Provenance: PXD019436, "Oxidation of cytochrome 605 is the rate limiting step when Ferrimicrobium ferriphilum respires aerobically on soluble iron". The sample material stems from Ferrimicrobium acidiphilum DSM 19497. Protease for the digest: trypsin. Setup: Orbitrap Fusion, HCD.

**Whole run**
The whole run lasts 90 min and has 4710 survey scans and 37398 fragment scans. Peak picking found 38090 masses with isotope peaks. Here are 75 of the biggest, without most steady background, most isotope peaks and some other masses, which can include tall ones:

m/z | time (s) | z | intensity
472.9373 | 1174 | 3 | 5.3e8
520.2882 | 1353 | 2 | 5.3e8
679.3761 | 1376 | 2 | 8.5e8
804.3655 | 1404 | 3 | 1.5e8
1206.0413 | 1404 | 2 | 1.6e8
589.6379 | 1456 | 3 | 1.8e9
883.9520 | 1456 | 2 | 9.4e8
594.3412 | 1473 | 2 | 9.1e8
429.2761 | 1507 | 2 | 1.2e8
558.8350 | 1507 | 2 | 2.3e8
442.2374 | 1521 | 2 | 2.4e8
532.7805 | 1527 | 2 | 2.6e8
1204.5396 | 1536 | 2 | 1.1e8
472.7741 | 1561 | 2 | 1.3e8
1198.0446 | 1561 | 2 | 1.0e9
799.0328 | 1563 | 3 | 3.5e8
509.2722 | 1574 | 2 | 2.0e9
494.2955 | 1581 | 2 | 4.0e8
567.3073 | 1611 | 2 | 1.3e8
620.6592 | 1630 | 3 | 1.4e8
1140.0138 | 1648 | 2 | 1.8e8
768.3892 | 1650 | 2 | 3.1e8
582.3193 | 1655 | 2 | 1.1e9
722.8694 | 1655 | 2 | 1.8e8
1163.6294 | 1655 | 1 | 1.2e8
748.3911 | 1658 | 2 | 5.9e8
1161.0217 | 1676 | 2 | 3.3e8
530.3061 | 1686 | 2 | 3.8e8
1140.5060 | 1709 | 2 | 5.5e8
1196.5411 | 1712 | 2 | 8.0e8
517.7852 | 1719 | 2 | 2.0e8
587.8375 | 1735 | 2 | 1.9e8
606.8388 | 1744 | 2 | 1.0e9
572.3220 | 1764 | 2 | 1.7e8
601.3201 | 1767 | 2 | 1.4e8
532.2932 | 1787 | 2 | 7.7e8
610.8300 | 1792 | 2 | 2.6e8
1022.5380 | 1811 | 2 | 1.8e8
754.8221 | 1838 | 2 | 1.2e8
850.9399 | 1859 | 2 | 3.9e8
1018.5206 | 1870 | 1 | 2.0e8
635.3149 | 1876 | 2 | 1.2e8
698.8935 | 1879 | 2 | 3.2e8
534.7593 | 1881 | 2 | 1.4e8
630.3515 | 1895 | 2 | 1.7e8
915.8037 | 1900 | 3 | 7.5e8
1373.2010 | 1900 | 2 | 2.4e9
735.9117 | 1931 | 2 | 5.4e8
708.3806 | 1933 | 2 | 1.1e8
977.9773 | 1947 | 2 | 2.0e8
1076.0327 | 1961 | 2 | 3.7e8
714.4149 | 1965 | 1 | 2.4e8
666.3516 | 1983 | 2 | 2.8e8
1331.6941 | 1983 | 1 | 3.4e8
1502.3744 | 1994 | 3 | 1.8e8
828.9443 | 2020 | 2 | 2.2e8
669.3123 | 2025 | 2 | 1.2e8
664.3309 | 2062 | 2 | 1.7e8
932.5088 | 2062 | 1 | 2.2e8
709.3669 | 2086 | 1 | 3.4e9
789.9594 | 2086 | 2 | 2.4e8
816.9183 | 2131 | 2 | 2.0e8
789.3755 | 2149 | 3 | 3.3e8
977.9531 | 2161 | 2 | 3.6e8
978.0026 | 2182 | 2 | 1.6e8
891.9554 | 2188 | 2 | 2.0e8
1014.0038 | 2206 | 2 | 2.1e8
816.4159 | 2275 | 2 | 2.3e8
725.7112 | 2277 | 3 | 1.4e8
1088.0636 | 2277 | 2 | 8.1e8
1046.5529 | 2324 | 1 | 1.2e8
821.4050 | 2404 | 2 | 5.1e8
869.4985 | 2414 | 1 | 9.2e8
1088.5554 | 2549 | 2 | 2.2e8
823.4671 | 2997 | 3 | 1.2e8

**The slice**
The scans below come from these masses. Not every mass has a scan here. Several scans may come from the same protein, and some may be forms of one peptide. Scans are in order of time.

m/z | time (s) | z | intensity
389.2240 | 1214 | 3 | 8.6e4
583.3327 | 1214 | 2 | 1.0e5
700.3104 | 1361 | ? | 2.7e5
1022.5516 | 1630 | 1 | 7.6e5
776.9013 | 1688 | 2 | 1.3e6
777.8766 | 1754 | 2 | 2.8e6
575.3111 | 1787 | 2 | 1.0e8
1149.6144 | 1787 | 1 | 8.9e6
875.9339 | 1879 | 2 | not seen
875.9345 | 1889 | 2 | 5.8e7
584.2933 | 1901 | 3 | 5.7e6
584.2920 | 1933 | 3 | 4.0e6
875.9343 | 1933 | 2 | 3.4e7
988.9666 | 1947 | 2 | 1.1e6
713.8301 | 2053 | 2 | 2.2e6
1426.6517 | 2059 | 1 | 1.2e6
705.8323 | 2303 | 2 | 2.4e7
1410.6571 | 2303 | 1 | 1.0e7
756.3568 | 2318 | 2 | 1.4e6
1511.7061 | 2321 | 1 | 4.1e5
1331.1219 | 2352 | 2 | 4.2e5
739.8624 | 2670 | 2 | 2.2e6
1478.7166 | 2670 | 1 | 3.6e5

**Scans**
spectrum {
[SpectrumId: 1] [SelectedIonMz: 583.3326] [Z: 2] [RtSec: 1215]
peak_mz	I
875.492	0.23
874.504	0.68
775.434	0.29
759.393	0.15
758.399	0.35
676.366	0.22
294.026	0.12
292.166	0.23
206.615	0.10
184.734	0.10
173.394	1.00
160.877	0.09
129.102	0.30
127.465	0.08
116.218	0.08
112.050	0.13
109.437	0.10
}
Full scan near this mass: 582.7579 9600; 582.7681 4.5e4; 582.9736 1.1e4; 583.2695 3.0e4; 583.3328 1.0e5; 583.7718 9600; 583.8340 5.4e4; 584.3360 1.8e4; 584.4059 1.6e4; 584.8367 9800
Proposed sequence: YKVVSGLTNGK
How sure: 0.90
Annotated peaks: 129.10 (y1-H2O); 292.17 (b2); 676.37 (y7); 758.40 (y8-NH3); 775.43 (y8); 874.50 (y9)

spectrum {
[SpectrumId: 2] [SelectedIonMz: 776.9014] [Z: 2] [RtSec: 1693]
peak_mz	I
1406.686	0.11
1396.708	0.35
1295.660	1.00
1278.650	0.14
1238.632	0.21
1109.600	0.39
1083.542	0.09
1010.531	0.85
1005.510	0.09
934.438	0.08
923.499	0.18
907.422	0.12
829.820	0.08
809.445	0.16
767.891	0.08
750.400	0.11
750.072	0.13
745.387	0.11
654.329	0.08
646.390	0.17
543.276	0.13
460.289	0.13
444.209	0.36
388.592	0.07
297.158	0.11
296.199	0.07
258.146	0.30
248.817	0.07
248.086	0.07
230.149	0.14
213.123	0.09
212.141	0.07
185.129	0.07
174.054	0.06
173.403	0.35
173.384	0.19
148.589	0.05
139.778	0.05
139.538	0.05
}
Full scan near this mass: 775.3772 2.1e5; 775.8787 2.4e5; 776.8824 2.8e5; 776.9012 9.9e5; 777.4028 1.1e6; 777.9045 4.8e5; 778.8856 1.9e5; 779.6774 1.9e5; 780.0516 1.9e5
Proposed sequence: [Carbamidomethyl]-VTGEVSNYSVTLAR
How sure: 0.85
Annotated peaks: 185.13 (int(LA)); 230.15 (a2); 258.15 (b2); 297.16 (b3-H2O); 444.21 (b4); 460.29 (y4); 543.28 (b5); 646.39 (y6); 767.89 (parent-H2O++); 809.45 (y7); 907.42 (b8); 923.50 (y8); 1010.53 (y9); 1109.60 (y10); 1238.63 (y11); 1278.65 (y12-NH3); 1295.66 (y12); 1396.71 (y13)

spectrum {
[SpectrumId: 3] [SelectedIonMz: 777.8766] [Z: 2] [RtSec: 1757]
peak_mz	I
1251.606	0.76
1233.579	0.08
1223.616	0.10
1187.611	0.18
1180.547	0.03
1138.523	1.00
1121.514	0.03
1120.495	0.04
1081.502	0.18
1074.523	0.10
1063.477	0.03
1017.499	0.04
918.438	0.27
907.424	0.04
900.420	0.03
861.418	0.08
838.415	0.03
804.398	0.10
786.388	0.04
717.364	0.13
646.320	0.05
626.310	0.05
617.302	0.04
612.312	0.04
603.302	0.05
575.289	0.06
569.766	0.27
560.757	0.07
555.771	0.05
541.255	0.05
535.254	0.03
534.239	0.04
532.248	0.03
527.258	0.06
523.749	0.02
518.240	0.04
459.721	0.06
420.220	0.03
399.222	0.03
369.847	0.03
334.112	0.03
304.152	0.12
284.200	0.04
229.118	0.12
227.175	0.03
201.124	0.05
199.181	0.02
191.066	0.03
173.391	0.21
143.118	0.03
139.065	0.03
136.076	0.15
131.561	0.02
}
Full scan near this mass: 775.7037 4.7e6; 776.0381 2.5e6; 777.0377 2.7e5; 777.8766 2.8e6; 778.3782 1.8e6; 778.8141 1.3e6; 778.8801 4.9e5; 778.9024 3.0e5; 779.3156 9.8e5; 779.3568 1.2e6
Proposed sequence: KAIM[Oxidation]DAASGGYGLIDG
How sure: 0.99
Annotated peaks: 136.08 (immonium Y); 191.07 (y2); 199.18 (int(LI-CO)); 201.12 (int(ID-CO)); 227.18 (int(LI)); 229.12 (int(ID)); 284.20 (int(GLI)); 304.15 (y3); 399.22 (y4-H2O); 459.72 (b10++); 532.25 (b11-H2O++); 541.26 (b11++); 560.76 (b12-H2O++); 569.77 (b12++); 575.29 (b5); 617.30 (b13-H2O++); 626.31 (b13++); 646.32 (b6); 717.36 (b7); 786.39 (b8-H2O); 804.40 (b8); 861.42 (b9); 900.42 (b10-H2O); 918.44 (b10); 1017.50 (b11-CH4SO); 1074.52 (b12-CH4SO); 1081.50 (b11); 1138.52 (b12); 1187.61 (b13-CH4SO); 1223.62 (a13); 1251.61 (b13)

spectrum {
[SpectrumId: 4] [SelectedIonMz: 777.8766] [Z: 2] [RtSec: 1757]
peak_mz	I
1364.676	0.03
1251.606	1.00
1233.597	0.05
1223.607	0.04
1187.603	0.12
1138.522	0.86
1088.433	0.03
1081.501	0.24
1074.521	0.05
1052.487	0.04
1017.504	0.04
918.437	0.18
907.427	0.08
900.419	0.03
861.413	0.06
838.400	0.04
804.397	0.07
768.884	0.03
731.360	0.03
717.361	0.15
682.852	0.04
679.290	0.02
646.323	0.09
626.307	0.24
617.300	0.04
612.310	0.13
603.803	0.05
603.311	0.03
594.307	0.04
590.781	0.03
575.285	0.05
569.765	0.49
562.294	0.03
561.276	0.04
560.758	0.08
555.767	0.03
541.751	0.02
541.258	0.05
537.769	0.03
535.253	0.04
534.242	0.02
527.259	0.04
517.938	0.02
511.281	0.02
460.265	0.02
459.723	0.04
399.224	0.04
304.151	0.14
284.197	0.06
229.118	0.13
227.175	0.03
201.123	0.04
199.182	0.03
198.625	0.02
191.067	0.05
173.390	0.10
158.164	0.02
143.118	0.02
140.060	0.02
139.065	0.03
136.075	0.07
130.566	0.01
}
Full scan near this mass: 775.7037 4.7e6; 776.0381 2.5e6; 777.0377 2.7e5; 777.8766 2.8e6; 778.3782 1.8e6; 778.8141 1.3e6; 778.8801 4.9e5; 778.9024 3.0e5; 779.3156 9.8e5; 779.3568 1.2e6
Same precursor as scan 3 and at about the same time. Recurring here: scan 3's b11, b11++, b12, b12++, b13, b13++, y2 and y3.
Proposed sequence: KAIM[Oxidation]DAASGGYGLIDG
How sure: 0.99
Annotated peaks: 136.08 (immonium Y); 191.07 (y2); 199.18 (int(LI-CO)); 201.12 (int(ID-CO)); 227.18 (int(LI)); 229.12 (int(ID)); 284.20 (int(GLI)); 304.15 (y3); 399.22 (y4-H2O); 459.72 (b10++); 460.27 (b4); 541.26 (b11++); 560.76 (b12-H2O++); 569.77 (b12++); 575.29 (b5); 617.30 (b13-H2O++); 626.31 (b13++); 646.32 (b6); 682.85 (b14++); 717.36 (b7); 731.36 (b15-H2O++); 804.40 (b8); 838.40 (y9); 861.41 (b9); 900.42 (b10-H2O); 918.44 (b10); 1017.50 (b11-CH4SO); 1074.52 (b12-CH4SO); 1081.50 (b11); 1138.52 (b12); 1187.60 (b13-CH4SO); 1223.61 (a13); 1233.60 (b13-H2O); 1251.61 (b13)

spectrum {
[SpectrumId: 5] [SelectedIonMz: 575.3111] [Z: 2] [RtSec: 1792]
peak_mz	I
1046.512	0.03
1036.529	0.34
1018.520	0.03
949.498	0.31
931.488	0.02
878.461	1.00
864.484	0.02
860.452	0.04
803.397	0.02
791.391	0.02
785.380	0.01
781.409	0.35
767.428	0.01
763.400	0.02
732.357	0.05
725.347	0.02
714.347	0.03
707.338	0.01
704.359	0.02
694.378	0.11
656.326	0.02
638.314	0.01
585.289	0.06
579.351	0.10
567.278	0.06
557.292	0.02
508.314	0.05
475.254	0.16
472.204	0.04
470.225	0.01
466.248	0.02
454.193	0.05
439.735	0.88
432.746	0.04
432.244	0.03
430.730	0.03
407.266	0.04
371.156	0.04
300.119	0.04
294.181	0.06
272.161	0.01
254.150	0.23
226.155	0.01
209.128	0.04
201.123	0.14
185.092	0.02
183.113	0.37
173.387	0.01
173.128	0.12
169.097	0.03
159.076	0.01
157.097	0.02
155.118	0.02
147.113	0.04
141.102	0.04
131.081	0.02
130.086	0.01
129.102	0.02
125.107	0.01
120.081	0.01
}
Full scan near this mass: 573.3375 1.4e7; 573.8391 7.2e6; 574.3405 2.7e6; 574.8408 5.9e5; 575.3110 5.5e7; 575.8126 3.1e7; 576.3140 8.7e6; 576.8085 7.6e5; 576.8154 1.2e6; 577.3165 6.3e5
Proposed sequence: LSAPSDATLFK
How sure: 0.99
Annotated peaks: 120.08 (immonium F); 129.10 (y1-H2O); 130.09 (y1-NH3); 131.08 (int(SA-CO)); 141.10 (int(AP-CO)); 147.11 (y1); 157.10 (int(PS-CO)); 159.08 (int(SA)); 169.10 (int(AP)); 173.13 (a2); 183.11 (b2-H2O); 185.09 (int(PS)); 201.12 (b2); 254.15 (b3-H2O); 272.16 (b3); 294.18 (y2); 300.12 (int(PSD)); 371.16 (int(APSD)); 407.27 (y3); 430.73 (y8-H2O++); 439.74 (y8++); 466.25 (y9-H2O++); 472.20 (int(PSDAT)); 475.25 (y9++); 508.31 (y4); 579.35 (y5); 585.29 (int(PSDATL)); 694.38 (y6); 725.35 (b8-H2O); 763.40 (y7-H2O); 781.41 (y7); 860.45 (y8-H2O); 878.46 (y8); 931.49 (y9-H2O); 949.50 (y9); 1018.52 (y10-H2O); 1036.53 (y10)

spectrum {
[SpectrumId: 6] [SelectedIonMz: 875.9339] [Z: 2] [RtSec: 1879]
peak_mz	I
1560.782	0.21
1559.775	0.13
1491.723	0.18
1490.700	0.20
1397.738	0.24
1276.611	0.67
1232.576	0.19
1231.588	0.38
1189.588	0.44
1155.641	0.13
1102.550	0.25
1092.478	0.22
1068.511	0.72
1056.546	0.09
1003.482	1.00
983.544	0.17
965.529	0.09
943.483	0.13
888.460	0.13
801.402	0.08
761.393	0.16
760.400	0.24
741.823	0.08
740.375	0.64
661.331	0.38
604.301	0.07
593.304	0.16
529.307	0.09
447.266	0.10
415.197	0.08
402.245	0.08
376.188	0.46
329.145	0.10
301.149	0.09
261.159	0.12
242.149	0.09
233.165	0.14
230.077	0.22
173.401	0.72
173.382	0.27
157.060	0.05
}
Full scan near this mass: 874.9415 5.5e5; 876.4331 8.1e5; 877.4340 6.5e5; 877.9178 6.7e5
Proposed sequence: IFDVSSVN[Deamidated]QVGSDQVR
How sure: 0.95
Annotated peaks: 233.17 (a2); 261.16 (b2); 376.19 (b3); 402.25 (y3); 604.30 (y5); 661.33 (y6); 760.40 (y7); 888.46 (y8); 1003.48 (y9); 1102.55 (y10); 1189.59 (y11); 1276.61 (y12); 1490.70 (y14)

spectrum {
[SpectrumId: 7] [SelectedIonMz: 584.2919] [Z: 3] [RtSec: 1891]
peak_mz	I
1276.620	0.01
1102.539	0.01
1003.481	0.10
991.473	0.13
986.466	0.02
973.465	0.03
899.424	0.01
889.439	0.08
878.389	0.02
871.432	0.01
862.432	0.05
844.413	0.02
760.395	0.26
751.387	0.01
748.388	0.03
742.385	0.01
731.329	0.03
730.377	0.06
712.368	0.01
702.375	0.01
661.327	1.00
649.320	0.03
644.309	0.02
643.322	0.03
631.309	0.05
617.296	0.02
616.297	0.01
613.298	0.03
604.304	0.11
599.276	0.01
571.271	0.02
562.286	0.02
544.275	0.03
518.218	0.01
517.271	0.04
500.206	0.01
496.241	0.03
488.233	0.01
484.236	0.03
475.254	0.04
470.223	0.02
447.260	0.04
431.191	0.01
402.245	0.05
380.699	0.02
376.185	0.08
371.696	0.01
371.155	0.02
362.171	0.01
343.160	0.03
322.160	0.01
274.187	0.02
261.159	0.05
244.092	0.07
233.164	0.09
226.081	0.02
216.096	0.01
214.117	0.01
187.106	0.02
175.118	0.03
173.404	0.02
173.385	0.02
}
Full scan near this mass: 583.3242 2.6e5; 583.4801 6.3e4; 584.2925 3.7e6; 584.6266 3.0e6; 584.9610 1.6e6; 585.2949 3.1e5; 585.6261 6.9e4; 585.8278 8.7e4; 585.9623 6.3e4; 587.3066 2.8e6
Same neutral mass as scan 6, in a different charge state and at about the same time. A modification may sit on another residue here, which would move the fragments between the two sites. Shared peaks include that scan's b3, y3, y5, y6, y7, y9, y10 and y12.
Proposed sequence: IFDVSSVNQ[Deamidated]VGSDQVR
How sure: 0.99
Annotated peaks: 175.12 (y1); 187.11 (int(VS)); 214.12 (int(VN)); 216.10 (int(NQ[Deamidated]-CO)); 233.16 (a2); 244.09 (int(NQ[Deamidated])); 261.16 (b2); 274.19 (y2); 322.16 (y6-H2O++); 343.16 (int(VNQ[Deamidated])); 362.17 (int(FDV)); 371.70 (y7-H2O++); 376.19 (b3); 380.70 (y7++); 402.25 (y3); 447.26 (a4); 475.25 (b4); 517.27 (y4); 544.28 (b5-H2O); 562.29 (b5); 604.30 (y5); 631.31 (b6-H2O); 643.32 (y6-H2O); 649.32 (b6); 661.33 (y6); 730.38 (b7-H2O); 742.39 (y7-H2O); 748.39 (b7); 760.40 (y7); 844.41 (b8-H2O); 862.43 (b8); 871.43 (y8-H2O); 889.44 (y8); 973.47 (b9-H2O); 991.47 (b9); 1003.48 (y9); 1102.54 (y10); 1276.62 (y12)

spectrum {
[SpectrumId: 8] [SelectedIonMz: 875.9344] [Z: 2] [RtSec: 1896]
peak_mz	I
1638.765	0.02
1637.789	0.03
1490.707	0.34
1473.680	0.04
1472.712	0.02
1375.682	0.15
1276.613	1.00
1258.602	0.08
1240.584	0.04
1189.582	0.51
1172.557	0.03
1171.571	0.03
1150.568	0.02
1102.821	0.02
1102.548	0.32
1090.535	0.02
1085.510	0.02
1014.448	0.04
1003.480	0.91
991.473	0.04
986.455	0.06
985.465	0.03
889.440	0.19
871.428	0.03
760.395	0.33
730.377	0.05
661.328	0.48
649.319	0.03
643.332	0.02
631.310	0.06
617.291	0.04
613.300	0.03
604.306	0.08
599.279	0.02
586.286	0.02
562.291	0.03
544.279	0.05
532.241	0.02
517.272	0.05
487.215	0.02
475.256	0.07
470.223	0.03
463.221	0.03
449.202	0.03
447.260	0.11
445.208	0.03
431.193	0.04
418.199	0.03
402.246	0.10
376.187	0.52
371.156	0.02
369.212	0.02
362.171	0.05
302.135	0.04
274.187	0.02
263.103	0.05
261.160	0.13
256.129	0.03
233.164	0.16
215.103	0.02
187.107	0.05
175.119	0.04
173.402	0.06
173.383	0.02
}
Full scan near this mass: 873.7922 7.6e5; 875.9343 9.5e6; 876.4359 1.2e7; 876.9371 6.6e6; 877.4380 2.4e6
Same neutral mass as scan 7, in a different charge state and at about the same time. The peaks in common include that scan's y4, y5, y6, y7, y8, y9, y10 and y12.
Proposed sequence: IFDVSSVNQ[Deamidated]VGSDQVR
How sure: 0.99
Annotated peaks: 175.12 (y1); 187.11 (int(VS)); 215.10 (int(DV)); 233.16 (a2); 261.16 (b2); 263.10 (int(FD)); 274.19 (y2); 302.14 (int(DVS)); 362.17 (int(FDV)); 376.19 (b3); 402.25 (y3); 447.26 (a4); 449.20 (int(FDVS)); 475.26 (b4); 517.27 (y4); 544.28 (b5-H2O); 562.29 (b5); 604.31 (y5); 631.31 (b6-H2O); 649.32 (b6); 661.33 (y6); 730.38 (b7-H2O); 760.40 (y7); 871.43 (y8-H2O); 889.44 (y8); 985.47 (y9-H2O); 986.46 (y9-NH3); 991.47 (b9); 1003.48 (y9); 1090.54 (b10); 1102.55 (y10); 1171.57 (y11-H2O); 1172.56 (y11-NH3); 1189.58 (y11); 1258.60 (y12-H2O); 1276.61 (y12); 1375.68 (y13); 1473.68 (y14-NH3); 1490.71 (y14); 1637.79 (y15)

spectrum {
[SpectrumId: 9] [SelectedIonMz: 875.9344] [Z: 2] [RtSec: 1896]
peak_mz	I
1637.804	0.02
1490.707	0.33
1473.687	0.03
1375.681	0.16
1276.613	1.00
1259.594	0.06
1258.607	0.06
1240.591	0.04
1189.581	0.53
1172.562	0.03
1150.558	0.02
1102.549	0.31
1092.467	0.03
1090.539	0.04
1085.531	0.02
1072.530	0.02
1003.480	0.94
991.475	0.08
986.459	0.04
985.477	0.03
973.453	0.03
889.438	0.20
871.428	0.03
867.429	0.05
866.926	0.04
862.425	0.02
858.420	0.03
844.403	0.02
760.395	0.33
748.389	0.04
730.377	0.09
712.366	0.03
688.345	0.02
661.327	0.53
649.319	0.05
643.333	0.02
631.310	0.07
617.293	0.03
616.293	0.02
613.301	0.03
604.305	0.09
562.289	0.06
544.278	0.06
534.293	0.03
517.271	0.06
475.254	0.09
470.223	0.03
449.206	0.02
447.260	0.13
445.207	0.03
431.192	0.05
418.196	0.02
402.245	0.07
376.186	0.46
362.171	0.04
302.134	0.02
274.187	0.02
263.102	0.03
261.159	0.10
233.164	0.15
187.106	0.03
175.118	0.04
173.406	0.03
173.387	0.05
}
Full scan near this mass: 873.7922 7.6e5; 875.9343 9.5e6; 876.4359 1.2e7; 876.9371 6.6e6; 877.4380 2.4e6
The same precursor as scan 8 and at about the same time. Recurring here: that scan's y7, y8, y9, y10, y11, y12, y13 and y14.
Proposed sequence: IFDVSSVNQ[Deamidated]VGSDQVR
How sure: 0.99
Annotated peaks: 175.12 (y1); 187.11 (int(VS)); 233.16 (a2); 261.16 (b2); 263.10 (int(FD)); 274.19 (y2); 302.13 (int(DVS)); 362.17 (int(FDV)); 376.19 (b3); 402.25 (y3); 447.26 (a4); 449.21 (int(FDVS)); 475.25 (b4); 517.27 (y4); 534.29 (a5); 544.28 (b5-H2O); 562.29 (b5); 604.31 (y5); 631.31 (b6-H2O); 649.32 (b6); 661.33 (y6); 688.35 (y13++); 730.38 (b7-H2O); 748.39 (b7); 760.40 (y7); 862.43 (b8); 866.93 (parent-H2O++); 867.43 (parent-NH3++); 871.43 (y8-H2O); 889.44 (y8); 973.45 (b9-H2O); 985.48 (y9-H2O); 986.46 (y9-NH3); 991.48 (b9); 1003.48 (y9); 1072.53 (b10-H2O); 1085.53 (y10-NH3); 1090.54 (b10); 1102.55 (y10); 1172.56 (y11-NH3); 1189.58 (y11); 1258.61 (y12-H2O); 1259.59 (y12-NH3); 1276.61 (y12); 1375.68 (y13); 1473.69 (y14-NH3); 1490.71 (y14)

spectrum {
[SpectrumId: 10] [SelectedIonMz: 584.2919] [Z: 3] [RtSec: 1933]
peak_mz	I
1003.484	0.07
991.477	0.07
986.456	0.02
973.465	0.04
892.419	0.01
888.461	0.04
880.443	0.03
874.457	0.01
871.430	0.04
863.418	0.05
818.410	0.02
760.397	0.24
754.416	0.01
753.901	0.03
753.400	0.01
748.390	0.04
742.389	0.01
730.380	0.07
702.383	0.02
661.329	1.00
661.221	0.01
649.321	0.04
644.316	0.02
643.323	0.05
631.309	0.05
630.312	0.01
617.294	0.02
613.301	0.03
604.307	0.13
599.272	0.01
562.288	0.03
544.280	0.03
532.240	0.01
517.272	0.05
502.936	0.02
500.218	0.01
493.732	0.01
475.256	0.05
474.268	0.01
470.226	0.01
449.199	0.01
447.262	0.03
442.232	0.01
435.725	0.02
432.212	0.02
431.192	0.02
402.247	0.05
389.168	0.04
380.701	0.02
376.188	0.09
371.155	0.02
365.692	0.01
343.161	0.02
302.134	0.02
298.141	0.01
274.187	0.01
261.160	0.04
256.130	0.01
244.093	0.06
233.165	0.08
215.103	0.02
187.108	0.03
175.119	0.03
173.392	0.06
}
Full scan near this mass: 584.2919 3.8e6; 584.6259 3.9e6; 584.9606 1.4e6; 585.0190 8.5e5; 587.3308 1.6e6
Same precursor as scan 7. A modification may sit on another residue here, which would move the fragments between the two sites. Shared peaks include scan 7's y2, y3, y4, y5, y6, y7, y7++ and y9.
Proposed sequence: IFDVSSVN[Deamidated]QVGSDQVR
How sure: 0.98
Annotated peaks: 175.12 (y1); 187.11 (int(VS)); 215.10 (int(DV)); 233.17 (a2); 244.09 (int(N[Deamidated]Q)); 261.16 (b2); 274.19 (y2); 302.13 (int(DVS)); 343.16 (int(VN[Deamidated]Q)); 376.19 (b3); 380.70 (y7++); 389.17 (int(DVSS)); 402.25 (y3); 435.73 (y8-H2O++); 442.23 (int(VN[Deamidated]QV)); 447.26 (a4); 475.26 (b4); 493.73 (y9-NH3++); 517.27 (y4); 544.28 (b5-H2O); 562.29 (b5); 604.31 (y5); 631.31 (b6-H2O); 643.32 (y6-H2O); 649.32 (b6); 661.33 (y6); 730.38 (b7-H2O); 742.39 (y7-H2O); 748.39 (b7); 760.40 (y7); 863.42 (b8); 871.43 (y8-NH3); 888.46 (y8); 973.47 (b9-H2O); 986.46 (y9-NH3); 991.48 (b9); 1003.48 (y9)

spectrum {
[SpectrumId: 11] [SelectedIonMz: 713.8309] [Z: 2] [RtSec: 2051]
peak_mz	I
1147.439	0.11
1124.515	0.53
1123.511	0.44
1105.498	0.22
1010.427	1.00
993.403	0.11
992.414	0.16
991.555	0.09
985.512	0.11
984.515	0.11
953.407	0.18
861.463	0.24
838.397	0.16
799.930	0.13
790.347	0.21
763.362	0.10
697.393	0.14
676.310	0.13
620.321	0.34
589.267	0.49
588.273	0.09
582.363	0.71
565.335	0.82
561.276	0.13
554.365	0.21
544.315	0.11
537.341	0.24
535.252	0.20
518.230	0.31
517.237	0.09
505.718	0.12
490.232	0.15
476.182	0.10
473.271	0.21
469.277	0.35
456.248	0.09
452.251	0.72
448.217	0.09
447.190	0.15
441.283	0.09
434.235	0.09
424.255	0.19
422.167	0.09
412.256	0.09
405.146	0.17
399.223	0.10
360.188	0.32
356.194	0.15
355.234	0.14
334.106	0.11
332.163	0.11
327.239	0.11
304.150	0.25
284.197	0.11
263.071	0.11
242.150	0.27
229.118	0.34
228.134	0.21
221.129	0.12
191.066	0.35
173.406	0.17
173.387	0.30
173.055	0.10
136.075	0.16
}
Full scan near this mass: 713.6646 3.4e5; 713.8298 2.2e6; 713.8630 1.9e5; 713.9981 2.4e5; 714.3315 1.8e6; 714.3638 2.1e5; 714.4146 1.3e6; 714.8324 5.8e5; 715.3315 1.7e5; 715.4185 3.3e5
Against scan 3, the neutral mass is about 128.09 Da lighter. Recurring here: that scan's y2 and y3. Shifted by that mass: scan 3's b5 to 447.19 (b4 here), b6 to 518.23 (b5 here), b7 to 589.27 (b6 here), b8 to 676.31 (b7 here), b10 to 790.35 (b9 here).
Proposed sequence: AIM[Oxidation]DAASGGYGLIDG
How sure: 0.99
Annotated peaks: 136.08 (immonium Y); 173.06 (y2-H2O); 191.07 (y2); 284.20 (int(GLI)); 304.15 (y3); 332.16 (b3); 334.11 (int(M[Oxidation]DA)); 399.22 (y4-H2O); 405.15 (int(M[Oxidation]DAA)); 447.19 (b4); 456.25 (y5-H2O); 490.23 (a5); 518.23 (b5); 561.28 (a6); 589.27 (b6); 676.31 (b7); 790.35 (b9); 838.40 (y9); 953.41 (b10); 992.41 (b11-H2O); 1010.43 (b11); 1105.50 (b12-H2O); 1123.51 (b12); 1124.52 (b12 iso1)

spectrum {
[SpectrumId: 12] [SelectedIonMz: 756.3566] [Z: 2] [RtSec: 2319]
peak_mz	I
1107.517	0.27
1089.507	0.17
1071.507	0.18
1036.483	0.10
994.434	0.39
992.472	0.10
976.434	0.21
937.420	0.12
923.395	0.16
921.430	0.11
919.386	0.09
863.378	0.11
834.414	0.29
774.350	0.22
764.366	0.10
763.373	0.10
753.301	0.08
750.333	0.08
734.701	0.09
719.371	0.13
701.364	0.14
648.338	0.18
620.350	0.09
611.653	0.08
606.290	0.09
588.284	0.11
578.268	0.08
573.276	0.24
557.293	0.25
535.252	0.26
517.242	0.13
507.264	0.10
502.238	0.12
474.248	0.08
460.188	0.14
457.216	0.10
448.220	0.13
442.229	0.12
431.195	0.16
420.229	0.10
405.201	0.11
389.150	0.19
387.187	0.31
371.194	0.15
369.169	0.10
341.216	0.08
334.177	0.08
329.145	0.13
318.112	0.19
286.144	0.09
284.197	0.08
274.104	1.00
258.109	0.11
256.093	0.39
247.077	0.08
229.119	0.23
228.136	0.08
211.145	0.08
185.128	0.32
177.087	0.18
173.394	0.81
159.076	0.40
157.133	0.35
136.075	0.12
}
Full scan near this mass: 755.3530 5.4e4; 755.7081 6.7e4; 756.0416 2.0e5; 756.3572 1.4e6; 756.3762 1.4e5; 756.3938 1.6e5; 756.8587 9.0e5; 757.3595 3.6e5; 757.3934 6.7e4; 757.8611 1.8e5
Proposed sequence: AIMDAASGGYGLIDGT
How sure: 0.99
Annotated peaks: 136.08 (immonium Y); 157.13 (a2); 159.08 (y2-H2O); 177.09 (y2); 185.13 (b2); 229.12 (int(ID)); 247.08 (int(MD)); 258.11 (int(DAA)); 274.10 (y3-H2O); 284.20 (int(GLI)); 286.14 (int(IDG)); 318.11 (int(MDA)); 334.18 (int(YGL)); 387.19 (y4-H2O); 389.15 (int(MDAA)); 405.20 (y4); 431.20 (b4); 502.24 (b5); 557.29 (y6-H2O); 573.28 (b6); 774.35 (b9); 834.41 (y9-H2O); 919.39 (b10-H2O); 921.43 (y10-H2O); 937.42 (b10); 976.43 (b11-H2O); 992.47 (y11-H2O); 994.43 (b11); 1089.51 (b12-H2O); 1107.52 (b12)

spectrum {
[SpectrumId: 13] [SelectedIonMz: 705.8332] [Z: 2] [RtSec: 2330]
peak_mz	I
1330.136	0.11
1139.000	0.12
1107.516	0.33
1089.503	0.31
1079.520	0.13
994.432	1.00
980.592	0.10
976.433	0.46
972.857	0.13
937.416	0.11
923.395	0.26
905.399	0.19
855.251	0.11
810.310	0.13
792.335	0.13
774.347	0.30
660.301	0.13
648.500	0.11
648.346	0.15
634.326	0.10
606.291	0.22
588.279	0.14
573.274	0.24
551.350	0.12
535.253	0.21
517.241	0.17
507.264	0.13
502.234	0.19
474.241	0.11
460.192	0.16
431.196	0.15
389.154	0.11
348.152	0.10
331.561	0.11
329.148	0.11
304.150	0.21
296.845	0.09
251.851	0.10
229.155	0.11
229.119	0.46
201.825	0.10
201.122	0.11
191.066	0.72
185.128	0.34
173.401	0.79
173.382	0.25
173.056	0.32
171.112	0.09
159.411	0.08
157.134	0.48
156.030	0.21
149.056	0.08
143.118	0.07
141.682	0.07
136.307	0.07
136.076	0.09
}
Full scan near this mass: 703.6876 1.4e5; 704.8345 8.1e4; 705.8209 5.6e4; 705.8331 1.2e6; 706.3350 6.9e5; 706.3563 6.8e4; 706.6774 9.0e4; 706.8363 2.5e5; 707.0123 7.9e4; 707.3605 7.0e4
Relative to scan 11, this peptide measures about 16.00 Da lighter. The peaks in common include scan 11's y2 and y3. Shifted by that mass: that scan's b4 to 431.20, b5 to 502.23, b6 to 573.27, b7 to 660.30, b9 to 774.35.
Proposed sequence: AIMDAASGGYGLIDG
How sure: 0.99
Annotated peaks: 136.08 (immonium Y); 143.12 (int(GL-CO)); 157.13 (a2); 171.11 (int(GL)); 173.06 (y2-H2O); 185.13 (b2); 191.07 (y2); 201.12 (int(ID-CO)); 229.12 (int(ID)); 304.15 (y3); 431.20 (b4); 474.24 (a5); 502.23 (b5); 573.27 (b6); 660.30 (b7); 774.35 (b9); 937.42 (b10); 976.43 (b11-H2O); 994.43 (b11); 1079.52 (a12); 1089.50 (b12-H2O); 1107.52 (b12)

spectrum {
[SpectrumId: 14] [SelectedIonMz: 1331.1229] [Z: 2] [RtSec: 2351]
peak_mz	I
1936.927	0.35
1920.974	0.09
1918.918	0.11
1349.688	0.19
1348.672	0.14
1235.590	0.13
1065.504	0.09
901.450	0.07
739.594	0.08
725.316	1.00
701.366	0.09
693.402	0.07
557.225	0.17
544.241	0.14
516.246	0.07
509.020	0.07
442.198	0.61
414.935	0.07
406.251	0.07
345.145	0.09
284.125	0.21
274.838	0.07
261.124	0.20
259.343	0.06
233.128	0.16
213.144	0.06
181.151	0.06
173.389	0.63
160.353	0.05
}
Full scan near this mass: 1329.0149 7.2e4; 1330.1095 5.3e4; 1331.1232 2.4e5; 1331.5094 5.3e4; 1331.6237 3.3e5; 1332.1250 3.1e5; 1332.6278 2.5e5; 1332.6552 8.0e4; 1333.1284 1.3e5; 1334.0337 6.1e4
Proposed sequence: KAIMDAASGGYGLIDGTDTVPADPYY
How sure: 0.90
Annotated peaks: 233.13 (int(PY-CO)); 261.12 (int(PY)); 284.13 (int(PAD)); 345.15 (y2); 442.20 (y3); 544.24 (int(PADPY)); 557.23 (y4); 701.37 (b7); 725.32 (y6); 1065.50 (b11); 1918.92 (b20-H2O); 1936.93 (b20)

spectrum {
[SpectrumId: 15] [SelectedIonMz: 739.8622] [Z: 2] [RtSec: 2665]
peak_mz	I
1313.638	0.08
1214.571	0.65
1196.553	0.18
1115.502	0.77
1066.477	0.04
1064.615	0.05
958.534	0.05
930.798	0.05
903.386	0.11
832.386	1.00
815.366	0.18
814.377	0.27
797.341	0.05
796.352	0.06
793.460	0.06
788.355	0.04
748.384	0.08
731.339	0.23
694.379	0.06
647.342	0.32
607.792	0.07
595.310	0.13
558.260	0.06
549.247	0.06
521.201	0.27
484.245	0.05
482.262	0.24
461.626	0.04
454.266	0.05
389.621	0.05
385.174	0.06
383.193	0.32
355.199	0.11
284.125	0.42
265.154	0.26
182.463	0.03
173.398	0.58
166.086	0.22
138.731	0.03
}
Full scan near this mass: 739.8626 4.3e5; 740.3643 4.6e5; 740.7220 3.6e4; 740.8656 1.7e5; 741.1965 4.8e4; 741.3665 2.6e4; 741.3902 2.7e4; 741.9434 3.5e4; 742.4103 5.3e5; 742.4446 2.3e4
Proposed sequence: FSNGDPLTPADVVF
How sure: 0.90
Annotated peaks: 166.09 (y1); 265.15 (y2); 284.13 (int(PAD)); 383.19 (int(GDPL)); 385.17 (int(TPAD)); 482.26 (int(PADVV)); 521.20 (b5); 595.31 (int(PLTPAD)); 647.34 (y6); 731.34 (b7); 748.38 (y7); 814.38 (b8-H2O); 815.37 (b8-NH3); 832.39 (b8); 958.53 (y9); 1115.50 (b11); 1196.55 (b12-H2O); 1214.57 (b12); 1313.64 (b13)

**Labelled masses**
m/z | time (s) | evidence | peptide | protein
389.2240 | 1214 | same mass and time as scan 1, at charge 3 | YKVVSGLTNGK | hbpA
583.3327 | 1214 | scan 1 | YKVVSGLTNGK | hbpA
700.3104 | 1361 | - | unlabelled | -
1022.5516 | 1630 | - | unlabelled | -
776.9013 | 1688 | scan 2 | [Carbamidomethyl]-VTGEVSNYSVTLAR | hbpA
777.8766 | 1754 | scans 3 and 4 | KAIM[Oxidation]DAASGGYGLIDG | hbpA
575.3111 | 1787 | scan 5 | LSAPSDATLFK | hbpA
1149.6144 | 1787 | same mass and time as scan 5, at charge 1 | LSAPSDATLFK | hbpA
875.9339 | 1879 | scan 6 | IFDVSSVN[Deamidated]QVGSDQVR | hbpA
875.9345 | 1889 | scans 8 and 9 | IFDVSSVNQ[Deamidated]VGSDQVR | hbpA
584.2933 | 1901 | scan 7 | IFDVSSVNQ[Deamidated]VGSDQVR | hbpA
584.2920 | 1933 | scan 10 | IFDVSSVN[Deamidated]QVGSDQVR | hbpA
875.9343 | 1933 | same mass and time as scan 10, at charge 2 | IFDVSSVN[Deamidated]QVGSDQVR | hbpA
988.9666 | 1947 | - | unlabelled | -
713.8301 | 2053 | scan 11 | AIM[Oxidation]DAASGGYGLIDG | hbpA
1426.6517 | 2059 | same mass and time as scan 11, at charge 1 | AIM[Oxidation]DAASGGYGLIDG | hbpA
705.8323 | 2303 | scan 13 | AIMDAASGGYGLIDG | hbpA
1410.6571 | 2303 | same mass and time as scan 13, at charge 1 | AIMDAASGGYGLIDG | hbpA
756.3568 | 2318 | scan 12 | AIMDAASGGYGLIDGT | hbpA
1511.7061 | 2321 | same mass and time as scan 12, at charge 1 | AIMDAASGGYGLIDGT | hbpA
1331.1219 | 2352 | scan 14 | KAIMDAASGGYGLIDGTDTVPADPYY | hbpA
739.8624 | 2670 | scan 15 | FSNGDPLTPADVVF | hbpA
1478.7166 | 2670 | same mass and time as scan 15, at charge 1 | FSNGDPLTPADVVF | hbpA

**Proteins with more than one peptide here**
- Scans 1, 2, 3, 4, 5, 6, 7, 8, 9, 10, 11, 12, 13, 14 and 15: 9 peptides of Heme-binding protein A (hbpA, A0A0D8FTQ9). These scans cover residues 115-128, 145-160, 203-216, 256-266, 271-281 and 309-334 of its 525 residues.